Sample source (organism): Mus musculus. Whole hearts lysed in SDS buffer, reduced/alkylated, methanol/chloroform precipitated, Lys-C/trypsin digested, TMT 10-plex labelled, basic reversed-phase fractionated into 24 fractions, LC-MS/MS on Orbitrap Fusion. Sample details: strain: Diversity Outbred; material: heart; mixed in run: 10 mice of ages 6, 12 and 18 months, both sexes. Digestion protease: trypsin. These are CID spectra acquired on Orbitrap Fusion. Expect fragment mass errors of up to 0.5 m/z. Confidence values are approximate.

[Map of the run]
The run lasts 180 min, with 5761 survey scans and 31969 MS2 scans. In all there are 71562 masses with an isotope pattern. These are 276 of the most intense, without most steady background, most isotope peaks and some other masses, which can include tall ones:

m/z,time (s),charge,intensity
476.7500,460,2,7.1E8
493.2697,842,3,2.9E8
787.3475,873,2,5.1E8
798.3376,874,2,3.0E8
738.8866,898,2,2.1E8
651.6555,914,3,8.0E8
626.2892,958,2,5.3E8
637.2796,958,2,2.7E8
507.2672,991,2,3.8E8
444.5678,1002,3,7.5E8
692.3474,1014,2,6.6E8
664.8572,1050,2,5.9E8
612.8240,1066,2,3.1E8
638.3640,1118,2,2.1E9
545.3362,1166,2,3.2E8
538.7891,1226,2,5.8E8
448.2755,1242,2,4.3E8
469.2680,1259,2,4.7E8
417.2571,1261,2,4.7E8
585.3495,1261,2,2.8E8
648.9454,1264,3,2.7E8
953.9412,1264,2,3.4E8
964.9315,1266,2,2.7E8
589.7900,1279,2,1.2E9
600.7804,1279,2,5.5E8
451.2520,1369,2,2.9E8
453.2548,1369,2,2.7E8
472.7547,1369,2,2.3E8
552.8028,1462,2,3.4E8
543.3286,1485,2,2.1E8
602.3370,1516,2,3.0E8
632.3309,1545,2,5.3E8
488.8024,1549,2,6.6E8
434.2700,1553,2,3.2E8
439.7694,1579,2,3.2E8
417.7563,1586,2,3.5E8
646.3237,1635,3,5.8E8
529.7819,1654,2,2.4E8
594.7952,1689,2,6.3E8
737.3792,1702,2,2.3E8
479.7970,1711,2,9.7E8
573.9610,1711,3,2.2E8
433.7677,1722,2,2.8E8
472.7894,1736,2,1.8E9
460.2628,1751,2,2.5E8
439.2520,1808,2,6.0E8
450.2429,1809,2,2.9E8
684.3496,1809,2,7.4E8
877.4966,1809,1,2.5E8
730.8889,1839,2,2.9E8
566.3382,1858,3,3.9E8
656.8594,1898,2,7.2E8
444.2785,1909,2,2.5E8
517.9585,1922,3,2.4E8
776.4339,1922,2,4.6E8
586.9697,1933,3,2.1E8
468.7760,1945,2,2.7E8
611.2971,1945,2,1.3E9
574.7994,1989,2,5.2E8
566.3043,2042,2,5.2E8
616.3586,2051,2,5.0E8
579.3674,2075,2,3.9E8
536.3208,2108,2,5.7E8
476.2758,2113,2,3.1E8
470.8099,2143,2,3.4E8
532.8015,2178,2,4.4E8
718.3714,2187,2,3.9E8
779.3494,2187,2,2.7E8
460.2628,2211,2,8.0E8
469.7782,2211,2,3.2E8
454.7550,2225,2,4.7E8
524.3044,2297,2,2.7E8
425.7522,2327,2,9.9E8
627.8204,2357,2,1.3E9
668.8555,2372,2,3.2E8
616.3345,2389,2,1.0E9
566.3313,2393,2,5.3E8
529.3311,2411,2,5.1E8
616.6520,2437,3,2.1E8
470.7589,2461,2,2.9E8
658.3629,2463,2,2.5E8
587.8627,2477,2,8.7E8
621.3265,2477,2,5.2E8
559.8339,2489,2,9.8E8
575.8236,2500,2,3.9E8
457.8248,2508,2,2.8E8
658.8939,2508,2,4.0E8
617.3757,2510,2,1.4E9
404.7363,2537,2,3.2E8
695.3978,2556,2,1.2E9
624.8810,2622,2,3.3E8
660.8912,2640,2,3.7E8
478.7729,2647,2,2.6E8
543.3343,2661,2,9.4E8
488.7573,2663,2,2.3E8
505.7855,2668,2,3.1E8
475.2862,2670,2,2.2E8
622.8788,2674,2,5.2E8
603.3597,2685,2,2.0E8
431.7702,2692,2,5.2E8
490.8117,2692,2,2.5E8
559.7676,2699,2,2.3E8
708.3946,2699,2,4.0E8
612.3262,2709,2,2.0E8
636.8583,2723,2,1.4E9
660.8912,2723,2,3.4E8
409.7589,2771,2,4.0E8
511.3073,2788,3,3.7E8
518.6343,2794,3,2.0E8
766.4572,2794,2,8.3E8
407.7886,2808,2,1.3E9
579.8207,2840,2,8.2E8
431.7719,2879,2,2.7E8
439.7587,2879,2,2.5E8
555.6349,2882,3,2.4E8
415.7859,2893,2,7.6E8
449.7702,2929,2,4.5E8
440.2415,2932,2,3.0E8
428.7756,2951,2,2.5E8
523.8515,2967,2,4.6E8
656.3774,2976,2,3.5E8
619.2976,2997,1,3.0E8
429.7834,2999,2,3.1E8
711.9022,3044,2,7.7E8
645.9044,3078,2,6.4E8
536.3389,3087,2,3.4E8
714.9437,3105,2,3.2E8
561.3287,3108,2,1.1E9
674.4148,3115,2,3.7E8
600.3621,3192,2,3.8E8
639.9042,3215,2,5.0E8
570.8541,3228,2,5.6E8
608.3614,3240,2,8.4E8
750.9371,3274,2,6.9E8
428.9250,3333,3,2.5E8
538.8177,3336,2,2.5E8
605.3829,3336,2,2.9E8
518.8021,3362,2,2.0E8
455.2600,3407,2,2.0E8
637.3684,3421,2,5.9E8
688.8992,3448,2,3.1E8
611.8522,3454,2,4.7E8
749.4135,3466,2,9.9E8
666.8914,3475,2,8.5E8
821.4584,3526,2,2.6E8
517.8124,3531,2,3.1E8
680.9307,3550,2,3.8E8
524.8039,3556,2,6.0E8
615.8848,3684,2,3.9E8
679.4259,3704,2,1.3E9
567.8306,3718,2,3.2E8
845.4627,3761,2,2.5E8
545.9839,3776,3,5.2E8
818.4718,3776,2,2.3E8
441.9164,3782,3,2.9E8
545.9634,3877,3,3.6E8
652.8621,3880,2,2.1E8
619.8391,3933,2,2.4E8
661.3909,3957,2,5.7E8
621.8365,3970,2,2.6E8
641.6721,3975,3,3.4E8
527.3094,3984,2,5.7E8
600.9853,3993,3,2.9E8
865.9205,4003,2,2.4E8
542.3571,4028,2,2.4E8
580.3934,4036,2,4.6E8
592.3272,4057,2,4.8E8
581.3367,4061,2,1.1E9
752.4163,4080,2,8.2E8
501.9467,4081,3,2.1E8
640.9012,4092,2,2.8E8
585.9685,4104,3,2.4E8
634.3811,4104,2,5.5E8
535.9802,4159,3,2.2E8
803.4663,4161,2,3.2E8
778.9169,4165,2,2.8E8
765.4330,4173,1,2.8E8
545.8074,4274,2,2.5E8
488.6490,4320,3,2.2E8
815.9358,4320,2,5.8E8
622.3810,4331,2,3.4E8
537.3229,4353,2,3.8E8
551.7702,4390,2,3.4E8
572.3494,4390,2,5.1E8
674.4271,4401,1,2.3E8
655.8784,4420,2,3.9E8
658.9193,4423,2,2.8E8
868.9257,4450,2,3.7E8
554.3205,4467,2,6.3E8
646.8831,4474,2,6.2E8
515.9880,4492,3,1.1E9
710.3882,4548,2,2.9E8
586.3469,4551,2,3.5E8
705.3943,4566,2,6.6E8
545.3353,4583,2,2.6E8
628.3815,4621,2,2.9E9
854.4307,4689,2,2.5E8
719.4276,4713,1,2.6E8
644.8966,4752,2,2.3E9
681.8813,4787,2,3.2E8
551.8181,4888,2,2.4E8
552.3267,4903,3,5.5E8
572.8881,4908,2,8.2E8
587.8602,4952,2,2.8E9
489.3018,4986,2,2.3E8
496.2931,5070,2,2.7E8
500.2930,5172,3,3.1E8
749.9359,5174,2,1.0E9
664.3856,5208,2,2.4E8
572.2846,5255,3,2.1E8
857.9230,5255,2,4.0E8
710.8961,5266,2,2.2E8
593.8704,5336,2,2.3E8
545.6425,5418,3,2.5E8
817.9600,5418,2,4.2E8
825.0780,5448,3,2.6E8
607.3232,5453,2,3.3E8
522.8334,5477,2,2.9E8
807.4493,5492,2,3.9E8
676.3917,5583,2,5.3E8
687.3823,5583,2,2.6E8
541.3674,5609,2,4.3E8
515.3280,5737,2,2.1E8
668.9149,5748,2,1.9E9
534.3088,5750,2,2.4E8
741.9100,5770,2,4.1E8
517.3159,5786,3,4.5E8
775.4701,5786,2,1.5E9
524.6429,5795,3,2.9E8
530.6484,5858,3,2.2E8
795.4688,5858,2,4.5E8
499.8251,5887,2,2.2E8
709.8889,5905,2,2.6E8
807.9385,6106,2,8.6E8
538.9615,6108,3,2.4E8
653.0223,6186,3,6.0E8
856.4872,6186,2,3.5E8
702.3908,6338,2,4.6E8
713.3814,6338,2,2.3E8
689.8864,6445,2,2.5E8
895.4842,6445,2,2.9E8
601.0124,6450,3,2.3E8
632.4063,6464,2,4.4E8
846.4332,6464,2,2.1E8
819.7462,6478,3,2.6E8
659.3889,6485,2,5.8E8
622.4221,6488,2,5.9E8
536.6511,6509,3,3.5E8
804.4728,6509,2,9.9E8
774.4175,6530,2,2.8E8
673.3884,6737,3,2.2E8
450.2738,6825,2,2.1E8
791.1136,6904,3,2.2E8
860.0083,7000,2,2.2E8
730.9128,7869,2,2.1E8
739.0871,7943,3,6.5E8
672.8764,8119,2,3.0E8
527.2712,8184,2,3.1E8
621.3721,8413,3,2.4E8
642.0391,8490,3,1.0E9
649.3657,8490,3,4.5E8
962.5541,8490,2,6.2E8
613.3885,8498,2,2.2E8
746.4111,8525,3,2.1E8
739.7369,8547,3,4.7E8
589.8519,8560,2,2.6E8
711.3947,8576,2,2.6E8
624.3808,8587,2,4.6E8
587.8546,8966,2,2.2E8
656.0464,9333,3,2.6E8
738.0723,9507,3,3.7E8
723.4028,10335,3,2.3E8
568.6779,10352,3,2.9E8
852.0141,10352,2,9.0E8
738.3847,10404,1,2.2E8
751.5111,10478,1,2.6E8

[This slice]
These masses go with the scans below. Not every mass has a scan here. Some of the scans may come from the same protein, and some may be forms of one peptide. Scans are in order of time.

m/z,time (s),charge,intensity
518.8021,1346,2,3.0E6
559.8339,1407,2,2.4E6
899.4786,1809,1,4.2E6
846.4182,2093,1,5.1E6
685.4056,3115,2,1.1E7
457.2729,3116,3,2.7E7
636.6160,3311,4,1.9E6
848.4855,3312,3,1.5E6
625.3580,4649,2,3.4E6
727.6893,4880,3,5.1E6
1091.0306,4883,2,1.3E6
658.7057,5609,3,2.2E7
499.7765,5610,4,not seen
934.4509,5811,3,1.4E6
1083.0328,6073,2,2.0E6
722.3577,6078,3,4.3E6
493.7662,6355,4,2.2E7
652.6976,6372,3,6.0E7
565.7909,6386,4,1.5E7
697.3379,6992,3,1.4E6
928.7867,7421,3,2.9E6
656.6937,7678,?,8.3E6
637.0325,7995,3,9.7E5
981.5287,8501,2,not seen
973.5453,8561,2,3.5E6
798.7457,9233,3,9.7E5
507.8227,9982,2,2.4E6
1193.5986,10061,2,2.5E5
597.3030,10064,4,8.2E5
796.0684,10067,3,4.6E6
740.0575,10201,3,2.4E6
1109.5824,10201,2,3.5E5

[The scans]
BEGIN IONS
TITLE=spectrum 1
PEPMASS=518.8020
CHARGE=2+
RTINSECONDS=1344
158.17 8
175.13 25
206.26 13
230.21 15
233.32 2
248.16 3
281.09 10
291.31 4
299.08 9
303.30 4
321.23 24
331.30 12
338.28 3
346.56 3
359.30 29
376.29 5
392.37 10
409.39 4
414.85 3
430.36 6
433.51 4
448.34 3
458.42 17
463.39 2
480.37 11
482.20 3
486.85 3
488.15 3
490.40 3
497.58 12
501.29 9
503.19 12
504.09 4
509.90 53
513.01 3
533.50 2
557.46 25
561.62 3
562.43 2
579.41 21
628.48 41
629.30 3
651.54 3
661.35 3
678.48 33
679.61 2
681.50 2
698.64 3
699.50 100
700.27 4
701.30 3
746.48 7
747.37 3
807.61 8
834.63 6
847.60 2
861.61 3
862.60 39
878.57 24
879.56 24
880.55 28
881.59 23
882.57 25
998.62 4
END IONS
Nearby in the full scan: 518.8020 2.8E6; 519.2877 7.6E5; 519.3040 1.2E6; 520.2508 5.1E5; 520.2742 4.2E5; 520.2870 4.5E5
Possible peptides:
1. (tmt)-EVVAAYR, probability 99%
Identified fragments: 175.13 is y1, 338.28 is y2, 409.39 is y3, 480.37 is y4, 579.41 is y5, 678.48 is y6, 359.30 is b1, 458.42 is b2, 557.46 is b3, 628.48 is b4, 699.50 is b5, 862.60 is b6, 158.17 is y1-NH3, 321.23 is y2-NH3, 392.37 is y3-NH3, 463.39 is y4-NH3, 661.35 is y6-NH3, 681.50 is b5-H2O, 331.30 is a1, 430.36 is a2, 509.90 is parent-H2O++, 629.30 is b4 13C, 679.61 is y6 13C

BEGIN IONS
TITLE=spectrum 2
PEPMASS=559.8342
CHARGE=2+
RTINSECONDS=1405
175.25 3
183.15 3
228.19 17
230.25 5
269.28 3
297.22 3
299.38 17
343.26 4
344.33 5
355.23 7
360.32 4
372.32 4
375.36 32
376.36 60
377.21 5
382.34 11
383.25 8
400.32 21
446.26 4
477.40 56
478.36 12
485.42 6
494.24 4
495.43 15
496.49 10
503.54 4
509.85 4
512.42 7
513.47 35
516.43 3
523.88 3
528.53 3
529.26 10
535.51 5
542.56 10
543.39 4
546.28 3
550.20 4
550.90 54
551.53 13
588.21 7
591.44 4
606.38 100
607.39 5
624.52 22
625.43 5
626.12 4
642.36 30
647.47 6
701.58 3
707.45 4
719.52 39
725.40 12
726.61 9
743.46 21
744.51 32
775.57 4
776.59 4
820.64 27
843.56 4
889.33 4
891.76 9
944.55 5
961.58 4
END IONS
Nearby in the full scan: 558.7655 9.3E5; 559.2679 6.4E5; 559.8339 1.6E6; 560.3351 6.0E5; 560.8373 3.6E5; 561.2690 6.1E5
Possible peptides:
1. INATLETK(tmt), probability 99%
Identified fragments: 376.36 is y1, 477.40 is y2, 606.38 is y3, 719.52 is y4, 360.32 is y4++, 820.64 is y5, 891.76 is y6, 228.19 is b2, 299.38 is b3, 400.32 is b4, 513.47 is b5, 642.36 is b6, 743.46 is b7, 701.58 is y4-H2O, 382.34 is b4-H2O, 495.43 is b5-H2O, 624.52 is b6-H2O, 725.40 is b7-H2O, 372.32 is a4, 485.42 is a5, 550.90 is parent-H2O++, 377.21 is y1 13C, 478.36 is y2 13C, 607.39 is y3 13C

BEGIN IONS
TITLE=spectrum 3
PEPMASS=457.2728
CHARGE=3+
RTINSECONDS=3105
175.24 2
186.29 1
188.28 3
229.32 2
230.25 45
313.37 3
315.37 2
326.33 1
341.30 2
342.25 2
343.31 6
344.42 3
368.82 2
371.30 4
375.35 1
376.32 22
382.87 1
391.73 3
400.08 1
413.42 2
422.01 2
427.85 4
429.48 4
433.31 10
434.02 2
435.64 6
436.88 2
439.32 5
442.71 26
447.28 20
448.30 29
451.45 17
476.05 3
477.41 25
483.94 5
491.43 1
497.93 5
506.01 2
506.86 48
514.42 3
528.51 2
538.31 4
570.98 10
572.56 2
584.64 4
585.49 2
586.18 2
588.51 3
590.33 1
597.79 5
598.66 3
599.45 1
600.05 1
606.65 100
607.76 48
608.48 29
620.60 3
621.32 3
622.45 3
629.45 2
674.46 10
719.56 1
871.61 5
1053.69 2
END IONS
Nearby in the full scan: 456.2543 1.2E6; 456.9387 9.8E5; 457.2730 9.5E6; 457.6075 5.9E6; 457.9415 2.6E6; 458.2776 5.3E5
Possible peptides:
1. (tmt)-INATLETK(tmt) with a sodium ion in place of a proton (+21.982 Da); the site is not settled, probability 90%
Identified fragments: 376.32 is y1, 477.41 is y2, 371.30 is y4++, 514.42 is y7++, 343.31 is b1, 629.45 is b4, 447.28 is b6++, 497.93 is b7++, 448.30 is y6-H2O++, 439.32 is b2-H2O, 429.48 is a2, 451.45 is parent-H2O+++

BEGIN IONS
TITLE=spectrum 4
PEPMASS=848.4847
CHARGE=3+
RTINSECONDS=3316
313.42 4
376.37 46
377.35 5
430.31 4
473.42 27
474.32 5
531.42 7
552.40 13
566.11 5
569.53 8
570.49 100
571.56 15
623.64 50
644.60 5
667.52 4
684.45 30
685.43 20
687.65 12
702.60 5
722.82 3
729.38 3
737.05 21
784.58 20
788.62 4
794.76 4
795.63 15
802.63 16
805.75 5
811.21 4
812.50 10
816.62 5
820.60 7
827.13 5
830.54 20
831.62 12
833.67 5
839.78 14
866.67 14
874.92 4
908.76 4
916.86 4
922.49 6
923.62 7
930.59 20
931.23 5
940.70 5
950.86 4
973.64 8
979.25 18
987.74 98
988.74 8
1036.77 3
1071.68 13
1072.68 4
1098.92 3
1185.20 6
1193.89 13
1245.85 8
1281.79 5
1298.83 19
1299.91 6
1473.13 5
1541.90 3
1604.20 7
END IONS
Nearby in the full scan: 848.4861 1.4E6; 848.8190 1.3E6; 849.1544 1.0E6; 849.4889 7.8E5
Possible peptides:
1. (tmt)-TVTIK(tmt)EDQVMQQNPPK(tmt), probability 99%
Identified fragments: 376.37 is y1, 473.42 is y2, 570.49 is y3, 684.45 is y4, 812.50 is y5, 940.70 is y6, 1071.68 is y7, 1298.83 is y9, 950.86 is y12++, 430.31 is b2, 531.42 is b3, 644.60 is b4, 566.11 is b6++, 1245.85 is b7, 623.64 is b7++, 687.65 is b8++, 737.05 is b9++, 802.63 is b10++, 866.67 is b11++, 930.59 is b12++, 987.74 is b13++, 552.40 is y3-H2O, 667.52 is y4-NH3, 795.63 is y5-NH3, 923.62 is y6-NH3, 1281.79 is y9-NH3, 377.35 is y1 13C, 474.32 is y2 13C, 571.56 is y3 13C, 1072.68 is y7 13C, 1299.91 is y9 13C

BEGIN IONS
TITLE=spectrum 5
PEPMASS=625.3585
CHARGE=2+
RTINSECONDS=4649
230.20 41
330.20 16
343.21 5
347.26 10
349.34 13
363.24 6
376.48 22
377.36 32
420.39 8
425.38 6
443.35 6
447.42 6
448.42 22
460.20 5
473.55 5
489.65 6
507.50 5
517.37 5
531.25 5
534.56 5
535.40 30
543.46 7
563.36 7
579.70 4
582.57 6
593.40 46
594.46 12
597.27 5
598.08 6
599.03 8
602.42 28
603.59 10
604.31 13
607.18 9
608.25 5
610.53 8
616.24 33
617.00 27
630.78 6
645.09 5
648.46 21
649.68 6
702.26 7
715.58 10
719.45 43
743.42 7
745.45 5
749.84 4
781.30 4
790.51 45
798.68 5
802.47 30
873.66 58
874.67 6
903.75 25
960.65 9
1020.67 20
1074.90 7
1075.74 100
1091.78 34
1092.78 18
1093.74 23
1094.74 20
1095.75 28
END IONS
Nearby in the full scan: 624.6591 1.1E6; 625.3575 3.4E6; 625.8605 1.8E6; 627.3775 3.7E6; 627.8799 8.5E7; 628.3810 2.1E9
Possible peptides:
1. (tmt)-FASIAAIGDR, probability 99%
Identified fragments: 347.26 is y3, 460.20 is y4, 602.42 is y6, 715.58 is y7, 802.47 is y8, 873.66 is y9, 377.36 is b1, 448.42 is b2, 535.40 is b3, 648.46 is b4, 719.45 is b5, 790.51 is b6, 903.75 is b7, 960.65 is b8, 1075.74 is b9, 330.20 is y3-NH3, 443.35 is y4-NH3, 517.37 is b3-H2O, 349.34 is a1, 420.39 is a2, 507.50 is a3, 616.24 is parent-H2O++, 603.59 is y6 13C, 874.67 is y9 13C

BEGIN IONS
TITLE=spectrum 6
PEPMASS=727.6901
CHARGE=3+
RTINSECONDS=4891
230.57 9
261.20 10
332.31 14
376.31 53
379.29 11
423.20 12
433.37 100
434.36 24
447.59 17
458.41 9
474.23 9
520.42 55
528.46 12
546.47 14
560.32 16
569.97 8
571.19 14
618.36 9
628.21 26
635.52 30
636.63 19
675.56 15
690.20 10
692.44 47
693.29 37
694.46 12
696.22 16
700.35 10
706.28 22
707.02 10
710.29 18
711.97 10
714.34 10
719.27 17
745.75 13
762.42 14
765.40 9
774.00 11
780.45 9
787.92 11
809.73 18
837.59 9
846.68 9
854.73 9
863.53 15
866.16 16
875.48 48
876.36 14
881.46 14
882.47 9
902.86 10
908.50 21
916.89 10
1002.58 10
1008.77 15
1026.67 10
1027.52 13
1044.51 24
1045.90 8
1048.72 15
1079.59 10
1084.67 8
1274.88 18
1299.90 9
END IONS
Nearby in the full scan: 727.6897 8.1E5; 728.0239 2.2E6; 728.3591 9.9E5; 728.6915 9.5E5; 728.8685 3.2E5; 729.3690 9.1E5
Possible peptides:
1. LM(ox)ATLFSTYASADTGDSGK(tmt), probability 99%
Identified fragments: 376.31 is y1, 433.37 is y2, 520.42 is y3, 635.52 is y4, 692.44 is y5, 908.50 is y7, 261.20 is b2, 332.31 is b3, 546.47 is b5, 780.45 is b7, 881.46 is b8, 1044.51 is b9, 774.00 is b15++, 618.36 is y4-NH3, 762.42 is b7-H2O, 863.53 is b8-H2O, 866.16 is b17-H2O++ or y15-H2O++, 434.36 is y2 13C, 882.47 is b8 13C

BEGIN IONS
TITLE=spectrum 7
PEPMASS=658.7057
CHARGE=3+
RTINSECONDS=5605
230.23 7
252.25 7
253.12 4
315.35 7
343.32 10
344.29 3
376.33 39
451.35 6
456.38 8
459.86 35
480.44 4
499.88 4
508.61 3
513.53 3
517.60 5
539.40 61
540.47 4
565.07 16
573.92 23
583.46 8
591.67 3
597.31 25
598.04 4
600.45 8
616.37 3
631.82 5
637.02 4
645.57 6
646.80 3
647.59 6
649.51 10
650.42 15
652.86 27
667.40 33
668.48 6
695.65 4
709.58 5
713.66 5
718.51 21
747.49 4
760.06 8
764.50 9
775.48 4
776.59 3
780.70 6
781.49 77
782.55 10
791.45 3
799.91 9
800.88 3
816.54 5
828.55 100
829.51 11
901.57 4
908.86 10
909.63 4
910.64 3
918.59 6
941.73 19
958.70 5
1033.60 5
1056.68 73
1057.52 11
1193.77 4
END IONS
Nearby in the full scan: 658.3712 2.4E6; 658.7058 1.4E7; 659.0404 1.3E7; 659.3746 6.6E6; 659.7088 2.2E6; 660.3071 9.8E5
Possible peptides:
1. (tmt)-LLGSLDIDHNQYK(tmt), probability 99%
Identified fragments: 376.33 is y1, 539.40 is y2, 667.40 is y3, 781.49 is y4, 918.59 is y5, 459.86 is y5++, 1033.60 is y6, 573.92 is y7++, 760.06 is y11++, 816.54 is y12++, 343.32 is b1, 456.38 is b2, 513.53 is b3, 600.45 is b4, 713.66 is b5, 828.55 is b6, 941.73 is b7, 1056.68 is b8, 1193.77 is b9, 597.31 is b9++, 718.51 is b11++, 799.91 is b12++, 649.51 is y3-H2O, 650.42 is y3-NH3, 764.50 is y4-NH3, 901.57 is y5-NH3, 565.07 is y7-H2O++, 315.35 is a1, 652.86 is parent-H2O+++, 540.47 is y2 13C, 668.48 is y3 13C, 782.55 is y4 13C, 829.51 is b6 13C, 1057.52 is b8 13C

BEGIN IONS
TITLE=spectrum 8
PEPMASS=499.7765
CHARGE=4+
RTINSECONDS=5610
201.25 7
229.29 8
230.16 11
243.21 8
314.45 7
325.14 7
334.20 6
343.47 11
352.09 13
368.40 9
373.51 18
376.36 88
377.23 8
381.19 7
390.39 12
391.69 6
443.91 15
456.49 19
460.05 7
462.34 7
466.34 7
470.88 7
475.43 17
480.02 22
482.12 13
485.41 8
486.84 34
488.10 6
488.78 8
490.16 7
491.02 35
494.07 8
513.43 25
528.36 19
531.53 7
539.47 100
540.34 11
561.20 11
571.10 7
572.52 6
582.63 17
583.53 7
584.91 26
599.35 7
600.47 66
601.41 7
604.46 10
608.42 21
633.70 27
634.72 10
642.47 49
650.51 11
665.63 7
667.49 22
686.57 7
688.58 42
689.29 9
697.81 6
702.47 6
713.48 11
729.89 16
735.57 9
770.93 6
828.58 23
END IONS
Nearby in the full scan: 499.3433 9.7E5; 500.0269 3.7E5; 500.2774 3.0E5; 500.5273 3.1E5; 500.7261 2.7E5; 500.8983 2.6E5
Compared with scan 7, the neutral mass is about 21.98 Da heavier. The peaks in common include that scan's b2, b3, b4, b5, b6, y1, y2 and y3. Moved by the same mass, divided by the ion's charge: that scan's b9++ to 608.42, y7++ to 584.91, y11++ to 770.93.
Possible peptides:
1. (tmt)-LLGSLDIDHNQYK(tmt) plus a sodium ion in place of a proton (+21.982 Da), site not determined, probability 90%
Identified fragments: 376.36 is y1, 539.47 is y2, 667.49 is y3, 528.36 is y6++, 584.91 is y7++, 642.47 is y8++, 770.93 is y11++, 343.47 is b1, 456.49 is b2, 513.43 is b3, 600.47 is b4, 713.48 is b5, 828.58 is b6, 608.42 is b9++, 665.63 is b10++, 462.34 is b7-H2O++, 485.41 is a3, 572.52 is a4, 377.23 is y1 13C, 540.34 is y2 13C, 601.41 is b4 13C

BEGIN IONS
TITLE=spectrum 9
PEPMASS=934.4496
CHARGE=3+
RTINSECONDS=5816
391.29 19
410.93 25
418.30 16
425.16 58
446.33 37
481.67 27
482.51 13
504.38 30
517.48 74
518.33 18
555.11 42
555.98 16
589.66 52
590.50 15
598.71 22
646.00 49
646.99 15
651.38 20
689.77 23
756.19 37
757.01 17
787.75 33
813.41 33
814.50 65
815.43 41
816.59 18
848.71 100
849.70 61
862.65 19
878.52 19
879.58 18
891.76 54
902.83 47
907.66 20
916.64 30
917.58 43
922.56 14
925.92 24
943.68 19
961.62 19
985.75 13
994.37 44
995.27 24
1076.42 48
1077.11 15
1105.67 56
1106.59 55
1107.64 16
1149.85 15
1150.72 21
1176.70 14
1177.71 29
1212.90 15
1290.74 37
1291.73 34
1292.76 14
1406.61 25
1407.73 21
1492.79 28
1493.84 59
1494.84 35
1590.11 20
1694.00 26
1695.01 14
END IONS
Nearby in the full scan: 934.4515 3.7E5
Possible peptides:
1. (tmt)-SEAPPHIFSISDN(deam)AYQYM(ox)LTDR, probability 55%
2. (tmt)-SEAPPHIFSISDNAYQ(deam)YM(ox)LTDR, probability 15%
The peaks do not settle the modification site.
Identified fragments under the best match: 391.29 is y3, 504.38 is y4, 651.38 is y5, 814.50 is y6, 1105.67 is y8, 1176.70 is y9, 1291.73 is y10, 1406.61 is y11, 1493.84 is y12, 1694.00 is y14, 446.33 is b2, 517.48 is b3, 848.71 is b6, 425.16 is b6++, 961.62 is b7, 481.67 is b7++, 555.11 is b8++, 598.71 is b9++, 756.19 is b12++, 813.41 is b13++, 1076.42 is b17++, 1149.85 is b18++, 943.68 is b7-H2O, 1177.71 is b9-H2O, 689.77 is b11-H2O++, 985.75 is b16-H2O++, 518.33 is b3 13C, 815.43 is y6 13C, 849.70 is b6 13C, 1292.76 is y10 13C, 1407.73 is y11 13C, 1494.84 is y12 13C, 1695.01 is y14 13C

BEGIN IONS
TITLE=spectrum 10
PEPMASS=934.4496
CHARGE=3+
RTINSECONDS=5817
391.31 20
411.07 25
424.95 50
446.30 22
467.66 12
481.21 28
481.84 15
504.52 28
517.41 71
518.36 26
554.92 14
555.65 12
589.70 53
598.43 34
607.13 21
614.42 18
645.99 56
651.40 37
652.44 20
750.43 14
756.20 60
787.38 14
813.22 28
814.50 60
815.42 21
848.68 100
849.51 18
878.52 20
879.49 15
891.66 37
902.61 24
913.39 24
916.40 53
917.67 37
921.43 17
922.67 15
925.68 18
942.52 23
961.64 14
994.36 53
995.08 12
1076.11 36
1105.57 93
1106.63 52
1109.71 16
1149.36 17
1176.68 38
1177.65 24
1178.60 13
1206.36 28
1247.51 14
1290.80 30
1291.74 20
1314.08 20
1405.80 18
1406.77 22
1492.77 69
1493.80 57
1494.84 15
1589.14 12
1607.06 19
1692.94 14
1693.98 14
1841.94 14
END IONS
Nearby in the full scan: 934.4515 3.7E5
Possible peptides:
1. (tmt)-SEAPPHIFSISDN(deam)AYQYM(ox)LTDR, probability 85%
Identified fragments: 391.31 is y3, 504.52 is y4, 651.40 is y5, 814.50 is y6, 942.52 is y7, 1105.57 is y8, 1176.68 is y9, 1406.77 is y11, 446.30 is b2, 517.41 is b3, 614.42 is b4, 848.68 is b6, 424.95 is b6++, 961.64 is b7, 554.92 is b8++, 598.43 is b9++, 756.20 is b12++, 994.36 is b16++, 1076.11 is b17++, 1206.36 is b19++, 1314.08 is b21++, 1290.80 is b10-H2O, 518.36 is b3 13C, 652.44 is y5 13C, 815.42 is y6 13C, 849.51 is b6 13C, 1106.63 is y8 13C, 1177.65 is y9 13C

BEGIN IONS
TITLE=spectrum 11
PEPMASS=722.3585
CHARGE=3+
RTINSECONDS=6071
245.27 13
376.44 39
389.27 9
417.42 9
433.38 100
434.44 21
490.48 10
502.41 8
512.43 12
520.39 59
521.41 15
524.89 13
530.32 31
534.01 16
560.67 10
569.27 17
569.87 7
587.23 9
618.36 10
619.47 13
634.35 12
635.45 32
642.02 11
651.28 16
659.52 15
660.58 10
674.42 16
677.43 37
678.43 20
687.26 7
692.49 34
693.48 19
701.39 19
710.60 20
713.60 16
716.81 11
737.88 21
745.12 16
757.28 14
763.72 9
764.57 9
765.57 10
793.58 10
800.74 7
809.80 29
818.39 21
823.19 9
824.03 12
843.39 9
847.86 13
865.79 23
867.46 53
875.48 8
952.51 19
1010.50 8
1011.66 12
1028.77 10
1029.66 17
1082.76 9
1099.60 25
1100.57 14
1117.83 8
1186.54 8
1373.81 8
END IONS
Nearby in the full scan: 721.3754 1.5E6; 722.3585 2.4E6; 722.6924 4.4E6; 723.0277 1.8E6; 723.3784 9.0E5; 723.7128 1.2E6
Compared with scan 6, the neutral mass is about 15.99 Da lighter. Recurring here: scan 6's y1, y2, y3, y4 and y5. Shifted by that mass: that scan's b2 to 245.27, b5 to 530.32, b7 to 764.57.
Possible peptides:
1. LMATLFSTYASADTGDSGK(tmt), probability 99%
Identified fragments: 376.44 is y1, 433.38 is y2, 520.39 is y3, 635.45 is y4, 692.49 is y5, 793.58 is y6, 490.48 is y8++, 534.01 is y9++, 569.27 is y10++, 651.28 is y11++, 701.39 is y12++, 745.12 is y13++, 818.39 is y14++, 245.27 is b2, 417.42 is b4, 530.32 is b5, 677.43 is b6, 764.57 is b7, 1099.60 is b10, 1186.54 is b11, 687.26 is b13++, 618.36 is y4-NH3, 674.42 is y5-H2O, 524.89 is y9-H2O++, 642.02 is y11-H2O++, 512.43 is b5-H2O, 659.52 is b6-H2O, 389.27 is a4, 434.44 is y2 13C, 521.41 is y3 13C, 678.43 is b6 13C, 693.48 is y5 13C, 1100.57 is b10 13C

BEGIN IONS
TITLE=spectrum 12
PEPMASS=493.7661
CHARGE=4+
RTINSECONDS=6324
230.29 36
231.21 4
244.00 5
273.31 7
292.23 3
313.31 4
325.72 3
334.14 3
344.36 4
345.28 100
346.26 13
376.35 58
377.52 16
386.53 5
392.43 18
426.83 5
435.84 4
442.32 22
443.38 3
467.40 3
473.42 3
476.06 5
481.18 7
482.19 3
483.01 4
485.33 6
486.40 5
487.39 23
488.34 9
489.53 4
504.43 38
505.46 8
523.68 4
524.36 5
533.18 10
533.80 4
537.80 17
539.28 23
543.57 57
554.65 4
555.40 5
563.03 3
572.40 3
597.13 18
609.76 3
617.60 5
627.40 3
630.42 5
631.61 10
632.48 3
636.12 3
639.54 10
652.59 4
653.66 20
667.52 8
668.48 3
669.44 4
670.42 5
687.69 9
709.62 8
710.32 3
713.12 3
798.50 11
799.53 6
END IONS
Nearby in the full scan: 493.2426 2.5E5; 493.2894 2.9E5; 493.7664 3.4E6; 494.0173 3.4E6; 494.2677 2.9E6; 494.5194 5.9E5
Possible peptides:
1. (tmt)-DPLNETVVGLYQK(tmt) + a calcium ion in place of two protons (+37.947 Da) (site open), probability 90%
Identified fragments: 376.35 is y1, 504.43 is y2, 667.52 is y3, 709.62 is y10++, 345.28 is b1, 442.32 is b2, 555.40 is b3, 669.44 is b4, 597.13 is b9++, 653.66 is b10++, 487.39 is y2-NH3, 377.52 is y1 13C, 443.38 is b2 13C, 488.34 is y2-NH3 13C, 505.46 is y2 13C, 668.48 is y3 13C

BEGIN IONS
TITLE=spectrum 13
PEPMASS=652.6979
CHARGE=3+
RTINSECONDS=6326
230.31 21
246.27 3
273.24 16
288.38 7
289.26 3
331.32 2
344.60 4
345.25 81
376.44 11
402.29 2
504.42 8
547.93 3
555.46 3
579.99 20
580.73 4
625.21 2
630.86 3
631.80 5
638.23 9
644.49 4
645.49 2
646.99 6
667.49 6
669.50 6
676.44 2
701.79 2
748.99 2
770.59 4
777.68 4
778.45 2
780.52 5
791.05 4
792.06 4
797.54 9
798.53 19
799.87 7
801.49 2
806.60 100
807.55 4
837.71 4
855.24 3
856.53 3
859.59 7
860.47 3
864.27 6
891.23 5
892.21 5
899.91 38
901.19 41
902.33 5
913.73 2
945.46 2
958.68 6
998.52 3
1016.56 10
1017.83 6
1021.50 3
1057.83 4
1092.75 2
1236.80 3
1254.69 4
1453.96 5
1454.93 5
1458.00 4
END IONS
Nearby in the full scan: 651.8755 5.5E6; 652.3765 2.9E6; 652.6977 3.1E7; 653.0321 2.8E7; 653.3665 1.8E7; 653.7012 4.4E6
Possible peptides: not identified

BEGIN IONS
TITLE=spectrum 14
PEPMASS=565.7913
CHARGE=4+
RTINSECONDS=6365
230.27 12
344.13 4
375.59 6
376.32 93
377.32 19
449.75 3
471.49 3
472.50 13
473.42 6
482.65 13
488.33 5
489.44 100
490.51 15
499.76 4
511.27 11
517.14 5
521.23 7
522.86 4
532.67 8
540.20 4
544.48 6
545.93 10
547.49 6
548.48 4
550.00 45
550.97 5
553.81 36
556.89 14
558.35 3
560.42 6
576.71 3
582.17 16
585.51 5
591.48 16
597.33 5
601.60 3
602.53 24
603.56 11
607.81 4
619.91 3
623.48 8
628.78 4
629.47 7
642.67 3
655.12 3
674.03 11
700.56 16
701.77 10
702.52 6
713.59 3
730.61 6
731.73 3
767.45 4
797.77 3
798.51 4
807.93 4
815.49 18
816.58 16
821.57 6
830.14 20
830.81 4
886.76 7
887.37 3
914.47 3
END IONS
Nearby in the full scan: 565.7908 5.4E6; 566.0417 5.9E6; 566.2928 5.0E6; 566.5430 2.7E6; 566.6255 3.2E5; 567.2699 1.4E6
Possible peptides:
1. (tmt)-LELDDVTSNM(ox)EQIIK(tmt) with a calcium ion in place of two protons (+37.947 Da); the site is not settled, probability 90%
Identified fragments: 376.32 is y1, 489.44 is y2, 602.53 is y3, 730.61 is y4, 623.48 is y8++, 674.03 is y9++, 700.56 is b4, 815.49 is b5, 914.47 is b6, 713.59 is y4-NH3, 830.14 is b12++ or y12-NH3++, 377.32 is y1 13C, 490.51 is y2 13C, 603.56 is y3 13C, 731.73 is y4 13C

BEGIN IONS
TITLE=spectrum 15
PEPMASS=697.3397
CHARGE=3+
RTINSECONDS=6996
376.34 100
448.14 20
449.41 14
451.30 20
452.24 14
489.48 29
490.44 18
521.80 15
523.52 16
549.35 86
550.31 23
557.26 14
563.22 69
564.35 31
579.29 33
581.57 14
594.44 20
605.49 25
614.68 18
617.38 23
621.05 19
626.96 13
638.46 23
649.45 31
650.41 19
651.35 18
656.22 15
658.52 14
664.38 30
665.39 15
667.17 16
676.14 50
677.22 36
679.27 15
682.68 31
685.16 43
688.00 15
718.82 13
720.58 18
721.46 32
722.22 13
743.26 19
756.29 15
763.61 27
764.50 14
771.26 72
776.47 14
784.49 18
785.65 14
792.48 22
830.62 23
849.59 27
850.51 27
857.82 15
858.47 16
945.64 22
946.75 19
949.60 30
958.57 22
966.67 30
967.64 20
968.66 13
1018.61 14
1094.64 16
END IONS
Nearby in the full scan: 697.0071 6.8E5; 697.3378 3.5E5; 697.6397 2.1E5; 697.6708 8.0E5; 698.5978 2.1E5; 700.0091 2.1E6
Possible peptides:
1. (tmt)-MTDAQMADFGAAAQYLR selected as M+1, probability 90%
Identified fragments: 451.30 is y3, 579.29 is y4, 721.46 is y6, 792.48 is y7, 849.59 is y8, 776.47 is b5, 621.05 is b9++, 649.45 is b10++, 685.16 is b11++, 720.58 is b12++, 676.14 is b11-H2O++, 549.35 is a3

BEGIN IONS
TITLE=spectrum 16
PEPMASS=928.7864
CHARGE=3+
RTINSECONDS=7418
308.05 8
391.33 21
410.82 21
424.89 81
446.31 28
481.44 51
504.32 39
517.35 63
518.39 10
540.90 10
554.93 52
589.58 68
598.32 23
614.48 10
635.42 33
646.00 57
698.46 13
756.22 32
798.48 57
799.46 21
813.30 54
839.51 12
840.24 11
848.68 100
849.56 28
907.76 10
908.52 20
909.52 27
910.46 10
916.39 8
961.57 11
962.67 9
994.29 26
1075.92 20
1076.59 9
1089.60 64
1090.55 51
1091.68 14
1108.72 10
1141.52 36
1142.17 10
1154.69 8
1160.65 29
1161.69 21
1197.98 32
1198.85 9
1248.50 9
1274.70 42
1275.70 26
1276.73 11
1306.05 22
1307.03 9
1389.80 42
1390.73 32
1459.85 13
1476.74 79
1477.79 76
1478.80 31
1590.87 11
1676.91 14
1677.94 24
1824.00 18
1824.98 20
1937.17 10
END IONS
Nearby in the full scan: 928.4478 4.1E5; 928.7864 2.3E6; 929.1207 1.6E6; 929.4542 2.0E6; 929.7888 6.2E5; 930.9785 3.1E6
Compared with scan 10, this peptide measures about 16.99 Da lighter. The peaks in common include that scan's b7, b8++, b9++, b12++, b16++, b17++, y3 and y4. Shifted by that mass, divided by the ion's charge: that scan's b19++ to 1197.98, b21++ to 1306.05, y11 to 1389.80.
Possible peptides:
1. (tmt)-SEAPPHIFSISDNAYQYMLTDR, probability 99%
Identified fragments: 391.33 is y3, 504.32 is y4, 635.42 is y5, 798.48 is y6, 1089.60 is y8, 1160.65 is y9, 1274.70 is y10, 1389.80 is y11, 1476.74 is y12, 1676.91 is y14, 1824.00 is y15, 446.31 is b2, 517.35 is b3, 614.48 is b4, 424.89 is b6++, 961.57 is b7, 481.44 is b7++, 1108.72 is b8, 554.93 is b8++, 598.32 is b9++, 698.46 is b11++, 756.22 is b12++, 813.30 is b13++, 848.68 is b14++, 994.29 is b16++, 1075.92 is b17++, 1141.52 is b18++, 1197.98 is b19++, 1248.50 is b20++, 1306.05 is b21++, 908.52 is y7-H2O, 909.52 is y7-NH3, 1677.94 is b14-H2O, 518.39 is b3 13C, 799.46 is y6 13C, 910.46 is y7-NH3 13C, 962.67 is b7 13C, 1090.55 is y8 13C, 1161.69 is y9 13C, 1275.70 is y10 13C, 1390.73 is y11 13C, 1477.79 is y12 13C, 1824.98 is y15 13C

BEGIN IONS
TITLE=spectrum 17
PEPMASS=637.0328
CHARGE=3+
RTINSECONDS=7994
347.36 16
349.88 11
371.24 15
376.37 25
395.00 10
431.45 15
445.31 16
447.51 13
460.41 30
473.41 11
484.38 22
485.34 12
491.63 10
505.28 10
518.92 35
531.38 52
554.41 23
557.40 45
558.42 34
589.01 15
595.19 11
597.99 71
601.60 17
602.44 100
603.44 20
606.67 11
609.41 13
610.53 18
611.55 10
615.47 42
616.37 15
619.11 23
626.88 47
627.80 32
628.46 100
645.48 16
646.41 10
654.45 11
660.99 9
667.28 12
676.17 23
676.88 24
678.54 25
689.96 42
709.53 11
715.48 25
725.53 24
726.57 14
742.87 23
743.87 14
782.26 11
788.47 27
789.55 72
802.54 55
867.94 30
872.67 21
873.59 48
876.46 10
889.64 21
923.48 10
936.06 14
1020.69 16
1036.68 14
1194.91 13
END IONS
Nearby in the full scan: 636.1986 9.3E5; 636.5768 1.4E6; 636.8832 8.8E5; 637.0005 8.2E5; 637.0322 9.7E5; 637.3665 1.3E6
Relative to scan 5, this peptide measures about 659.37 Da heavier. Recurring here: scan 5's y3, y4, y6, y7, y8 and y9. Moved by the same mass: scan 5's b1 to 1036.68 (b6 here), b3 to 1194.91 (b8 here).
Possible peptides:
1. (tmt)-RVIQYFASIAAIGDR, probability 99%
Identified fragments: 347.36 is y3, 460.41 is y4, 531.38 is y5, 602.44 is y6, 715.48 is y7, 802.54 is y8, 873.59 is y9, 1020.69 is y10, 889.64 is b5, 1036.68 is b6, 518.92 is b6++, 554.41 is b7++, 1194.91 is b8, 597.99 is b8++, 654.45 is b9++, 689.96 is b10++, 725.53 is b11++, 782.26 is b12++, 867.94 is b14++, 709.53 is b4-NH3, 589.01 is b8-H2O++, 645.48 is b9-H2O++, 603.44 is y6 13C

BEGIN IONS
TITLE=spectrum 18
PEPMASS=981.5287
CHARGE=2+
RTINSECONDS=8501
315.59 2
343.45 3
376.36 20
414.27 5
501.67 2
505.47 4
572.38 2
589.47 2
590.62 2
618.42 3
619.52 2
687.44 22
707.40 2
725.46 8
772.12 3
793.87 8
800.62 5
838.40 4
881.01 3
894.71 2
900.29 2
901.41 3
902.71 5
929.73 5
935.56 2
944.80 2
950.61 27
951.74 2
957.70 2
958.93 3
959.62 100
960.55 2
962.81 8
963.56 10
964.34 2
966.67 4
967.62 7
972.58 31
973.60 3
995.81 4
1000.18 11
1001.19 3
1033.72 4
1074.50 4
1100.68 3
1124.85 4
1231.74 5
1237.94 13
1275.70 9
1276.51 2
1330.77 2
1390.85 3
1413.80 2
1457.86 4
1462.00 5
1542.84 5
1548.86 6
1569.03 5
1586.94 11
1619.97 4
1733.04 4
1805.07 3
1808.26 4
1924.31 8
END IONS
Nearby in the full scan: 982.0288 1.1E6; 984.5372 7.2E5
Possible peptides: no confident match

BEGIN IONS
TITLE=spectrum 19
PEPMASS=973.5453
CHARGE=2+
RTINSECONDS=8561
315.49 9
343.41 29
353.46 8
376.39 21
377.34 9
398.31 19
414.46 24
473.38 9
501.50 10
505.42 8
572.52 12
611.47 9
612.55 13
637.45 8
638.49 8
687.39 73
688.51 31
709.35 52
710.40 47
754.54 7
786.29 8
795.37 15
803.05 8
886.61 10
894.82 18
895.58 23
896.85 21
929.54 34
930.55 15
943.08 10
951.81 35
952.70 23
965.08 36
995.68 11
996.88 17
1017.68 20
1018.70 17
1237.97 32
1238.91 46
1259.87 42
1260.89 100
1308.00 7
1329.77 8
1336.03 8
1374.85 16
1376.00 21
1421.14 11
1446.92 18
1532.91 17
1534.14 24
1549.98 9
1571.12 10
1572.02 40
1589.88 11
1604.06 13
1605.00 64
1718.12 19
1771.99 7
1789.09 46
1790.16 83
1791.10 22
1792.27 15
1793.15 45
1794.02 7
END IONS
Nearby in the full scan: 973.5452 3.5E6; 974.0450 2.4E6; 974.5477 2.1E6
Possible peptides: no confident match

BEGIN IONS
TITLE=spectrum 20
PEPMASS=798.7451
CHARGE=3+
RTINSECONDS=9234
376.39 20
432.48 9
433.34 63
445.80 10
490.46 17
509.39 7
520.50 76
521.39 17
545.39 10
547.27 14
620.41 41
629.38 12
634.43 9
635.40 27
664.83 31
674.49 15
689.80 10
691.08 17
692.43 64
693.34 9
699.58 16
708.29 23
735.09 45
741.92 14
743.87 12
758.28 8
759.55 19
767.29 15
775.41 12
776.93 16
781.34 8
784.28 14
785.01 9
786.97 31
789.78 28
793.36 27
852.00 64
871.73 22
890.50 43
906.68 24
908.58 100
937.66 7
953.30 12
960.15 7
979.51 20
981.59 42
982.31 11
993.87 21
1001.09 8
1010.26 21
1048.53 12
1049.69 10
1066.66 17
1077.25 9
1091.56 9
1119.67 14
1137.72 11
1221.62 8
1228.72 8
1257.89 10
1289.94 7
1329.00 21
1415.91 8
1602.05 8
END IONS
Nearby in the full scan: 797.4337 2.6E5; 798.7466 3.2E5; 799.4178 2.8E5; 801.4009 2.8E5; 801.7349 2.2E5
Relative to scan 11, the neutral mass is about 229.16 Da heavier. Shared peaks include that scan's y1, y2, y3, y4, y5 and y8++. Moved by the same mass: that scan's b5 to 759.55, b6 to 906.68, b7 to 993.87, b10 to 1329.00, b11 to 1415.91.
Possible peptides:
1. (tmt)-LMATLFSTYASADTGDSGK(tmt), probability 99%
Identified fragments: 376.39 is y1, 433.34 is y2, 520.50 is y3, 635.40 is y4, 692.43 is y5, 908.58 is y7, 979.51 is y8, 490.46 is y8++, 1066.66 is y9, 1137.72 is y10, 545.39 is b3, 759.55 is b5, 906.68 is b6, 993.87 is b7, 1257.89 is b9, 629.38 is b9++, 1329.00 is b10, 664.83 is b10++, 1415.91 is b11, 743.87 is b12++, 1602.05 is b13, 852.00 is b14++, 981.59 is b17++, 1010.26 is b18++, 674.49 is y5-H2O, 890.50 is y7-H2O, 620.41 is b9-H2O++, 699.58 is b11-H2O++, 735.09 is b12-H2O++, 871.73 is b15-H2O++, 1001.09 is b18-H2O++, 521.39 is y3 13C, 693.34 is y5 13C

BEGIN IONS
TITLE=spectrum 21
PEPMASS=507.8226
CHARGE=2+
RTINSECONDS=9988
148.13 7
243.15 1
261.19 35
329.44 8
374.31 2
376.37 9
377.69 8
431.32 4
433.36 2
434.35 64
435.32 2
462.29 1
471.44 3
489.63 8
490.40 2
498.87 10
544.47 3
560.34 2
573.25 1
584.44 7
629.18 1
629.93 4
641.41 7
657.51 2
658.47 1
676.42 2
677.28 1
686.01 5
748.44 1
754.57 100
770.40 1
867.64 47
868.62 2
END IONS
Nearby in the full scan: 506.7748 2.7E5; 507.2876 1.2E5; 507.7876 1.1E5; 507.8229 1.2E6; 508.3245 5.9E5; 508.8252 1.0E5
Possible peptides:
1. (tmt)-AGLLGLLE, probability 65%
2. (tmt)-AGLLGILE, probability 35%
The I/L forms fit the peaks equally well.
Identified fragments under the best match: 148.13 is y1, 261.19 is y2, 374.31 is y3, 431.32 is y4, 544.47 is y5, 657.51 is y6, 471.44 is b3, 584.44 is b4, 641.41 is b5, 754.57 is b6, 867.64 is b7, 498.87 is parent-H2O++, 868.62 is b7 13C

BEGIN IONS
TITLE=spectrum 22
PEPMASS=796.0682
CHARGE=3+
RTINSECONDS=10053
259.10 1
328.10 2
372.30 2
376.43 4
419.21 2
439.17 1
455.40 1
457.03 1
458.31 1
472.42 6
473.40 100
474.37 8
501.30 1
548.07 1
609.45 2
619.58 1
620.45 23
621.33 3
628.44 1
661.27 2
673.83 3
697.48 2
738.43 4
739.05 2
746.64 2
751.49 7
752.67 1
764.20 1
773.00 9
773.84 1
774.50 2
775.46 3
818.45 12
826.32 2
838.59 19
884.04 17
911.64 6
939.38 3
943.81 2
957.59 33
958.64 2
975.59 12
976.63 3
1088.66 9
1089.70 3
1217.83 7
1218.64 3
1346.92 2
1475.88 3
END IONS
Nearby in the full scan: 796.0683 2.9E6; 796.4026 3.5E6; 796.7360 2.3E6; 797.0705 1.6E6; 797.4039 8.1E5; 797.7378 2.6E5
Possible peptides:
1. (tmt)-PMGIM(ox)SILEEEC(cam)MFPK(tmt), probability 85%
2. (tmt)-PM(ox)GIMSILEEEC(cam)MFPK(tmt), probability 10%
The peaks do not settle the modification site.
Identified fragments under the best match: 473.40 is y2, 620.45 is y3, 751.49 is y4, 911.64 is y5, 458.31 is b2, 628.44 is b4, 775.46 is b5, 975.59 is b7, 1088.66 is b8, 1217.83 is b9, 609.45 is b9++, 1346.92 is b10, 673.83 is b10++, 1475.88 is b11, 738.43 is b11++, 818.45 is b12++, 884.04 is b13++, 957.59 is b14++ or b7-H2O, 474.37 is y2 13C, 621.33 is y3 13C, 752.67 is y4 13C, 976.63 is b7 13C, 1089.70 is b8 13C, 1218.64 is b9 13C

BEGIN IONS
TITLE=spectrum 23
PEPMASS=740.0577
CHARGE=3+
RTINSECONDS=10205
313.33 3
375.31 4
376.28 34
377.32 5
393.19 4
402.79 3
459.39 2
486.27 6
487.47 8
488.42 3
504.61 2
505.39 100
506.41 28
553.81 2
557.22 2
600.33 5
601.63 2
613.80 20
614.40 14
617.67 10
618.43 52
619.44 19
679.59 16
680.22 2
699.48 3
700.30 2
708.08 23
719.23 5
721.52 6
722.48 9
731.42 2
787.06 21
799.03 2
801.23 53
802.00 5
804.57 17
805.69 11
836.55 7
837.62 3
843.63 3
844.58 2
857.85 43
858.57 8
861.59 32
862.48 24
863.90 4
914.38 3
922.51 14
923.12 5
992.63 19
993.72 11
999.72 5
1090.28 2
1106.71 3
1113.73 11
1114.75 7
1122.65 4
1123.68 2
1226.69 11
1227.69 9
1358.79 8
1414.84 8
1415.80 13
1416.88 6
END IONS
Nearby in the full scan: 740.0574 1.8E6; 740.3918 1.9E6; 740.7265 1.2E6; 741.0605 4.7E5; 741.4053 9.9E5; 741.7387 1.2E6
Possible peptides:
1. (tmt)-YAGTVDYNIMGWLEK(tmt), probability 99%
Identified fragments: 376.28 is y1, 505.39 is y2, 618.43 is y3, 804.57 is y4, 402.79 is y4++, 861.59 is y5, 992.63 is y6, 799.03 is y11++, 393.19 is b1, 721.52 is b5, 836.55 is b6, 999.72 is b7, 1113.73 is b8, 1226.69 is b9, 613.80 is b9++, 679.59 is b10++, 1414.84 is b11, 708.08 is b11++, 801.23 is b12++, 857.85 is b13++, 487.47 is y2-H2O, 843.63 is y5-H2O, 377.32 is y1 13C, 506.41 is y2 13C, 619.44 is y3 13C, 805.69 is y4 13C, 837.62 is b6 13C, 993.72 is y6 13C, 1114.75 is b8 13C, 1227.69 is b9 13C

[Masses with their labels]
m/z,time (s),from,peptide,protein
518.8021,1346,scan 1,(tmt)-EVVAAYR,Myh6 (or a close relative)
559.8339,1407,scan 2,INATLETK(tmt),Myh6 (or a close relative)
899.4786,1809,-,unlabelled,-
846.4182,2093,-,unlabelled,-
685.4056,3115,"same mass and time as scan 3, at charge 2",(tmt)-INATLETK(tmt) + a sodium ion in place of a proton (+21.982 Da) (site open),Myh6 (or a close relative)
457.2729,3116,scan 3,(tmt)-INATLETK(tmt) with a sodium ion in place of a proton (+21.982 Da) (unlocalised),Myh6 (or a close relative)
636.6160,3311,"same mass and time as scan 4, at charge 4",(tmt)-TVTIK(tmt)EDQVMQQNPPK(tmt),Myh6
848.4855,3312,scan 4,(tmt)-TVTIK(tmt)EDQVMQQNPPK(tmt),Myh6
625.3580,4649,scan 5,(tmt)-FASIAAIGDR,Myh6
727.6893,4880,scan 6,LM(ox)ATLFSTYASADTGDSGK(tmt),Myh6
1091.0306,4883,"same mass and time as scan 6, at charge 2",LM(ox)ATLFSTYASADTGDSGK(tmt),Myh6
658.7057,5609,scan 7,(tmt)-LLGSLDIDHNQYK(tmt),Myh6 (or a close relative)
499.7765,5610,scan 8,"(tmt)-LLGSLDIDHNQYK(tmt), carrying a sodium ion in place of a proton (+21.982 Da) at an undetermined site",Myh6 (or a close relative)
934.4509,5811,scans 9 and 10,(tmt)-SEAPPHIFSISDN(deam)AYQYM(ox)LTDR,Myh6 (or a close relative)
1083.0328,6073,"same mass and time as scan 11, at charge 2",LMATLFSTYASADTGDSGK(tmt),Myh6
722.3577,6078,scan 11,LMATLFSTYASADTGDSGK(tmt),Myh6
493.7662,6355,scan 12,(tmt)-DPLNETVVGLYQK(tmt) with a calcium ion in place of two protons (+37.947 Da); the site is not settled,Myh6 (or a close relative)
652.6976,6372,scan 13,unlabelled,-
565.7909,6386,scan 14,(tmt)-LELDDVTSNM(ox)EQIIK(tmt) + a calcium ion in place of two protons (+37.947 Da) (site open),Myh6 (or a close relative)
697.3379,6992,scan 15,(tmt)-MTDAQMADFGAAAQYLR selected as M+1,Myh6
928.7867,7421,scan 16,(tmt)-SEAPPHIFSISDNAYQYMLTDR,Myh6 (or a close relative)
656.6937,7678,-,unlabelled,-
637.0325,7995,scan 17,(tmt)-RVIQYFASIAAIGDR,Myh6
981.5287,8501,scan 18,unlabelled,-
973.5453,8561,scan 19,unlabelled,-
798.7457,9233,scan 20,(tmt)-LMATLFSTYASADTGDSGK(tmt),Myh6
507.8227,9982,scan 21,(tmt)-AGLLGLLE (I or L uncertain),Myh6 (or a close relative)
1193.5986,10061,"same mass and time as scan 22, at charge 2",(tmt)-PMGIM(ox)SILEEEC(cam)MFPK(tmt) (site uncertain),Myh6 (or a close relative)
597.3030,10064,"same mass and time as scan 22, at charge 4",(tmt)-PMGIM(ox)SILEEEC(cam)MFPK(tmt) (site uncertain),Myh6 (or a close relative)
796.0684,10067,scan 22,(tmt)-PMGIM(ox)SILEEEC(cam)MFPK(tmt) (site uncertain),Myh6 (or a close relative)
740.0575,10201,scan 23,(tmt)-YAGTVDYNIMGWLEK(tmt),Myh6
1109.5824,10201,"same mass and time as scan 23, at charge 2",(tmt)-YAGTVDYNIMGWLEK(tmt),Myh6

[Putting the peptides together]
- Scans 1, 2, 3, 4, 5, 6, 7, 8, 10, 11, 12, 14, 15, 16, 17, 20, 21, 22 and 23: 14 peptides of Myosin-6 (Myh6, Q02566). These scans cover residues 1-17, 68-83, 137-143, 148-169, 190-204, 444-451, 528-543, 583-597, 600-612, 617-635, 747-759, 769-776 and 1228-1242 of its 1938 residues. 8 of the peptides could also come from a close relative. Scan 9 may belong here too.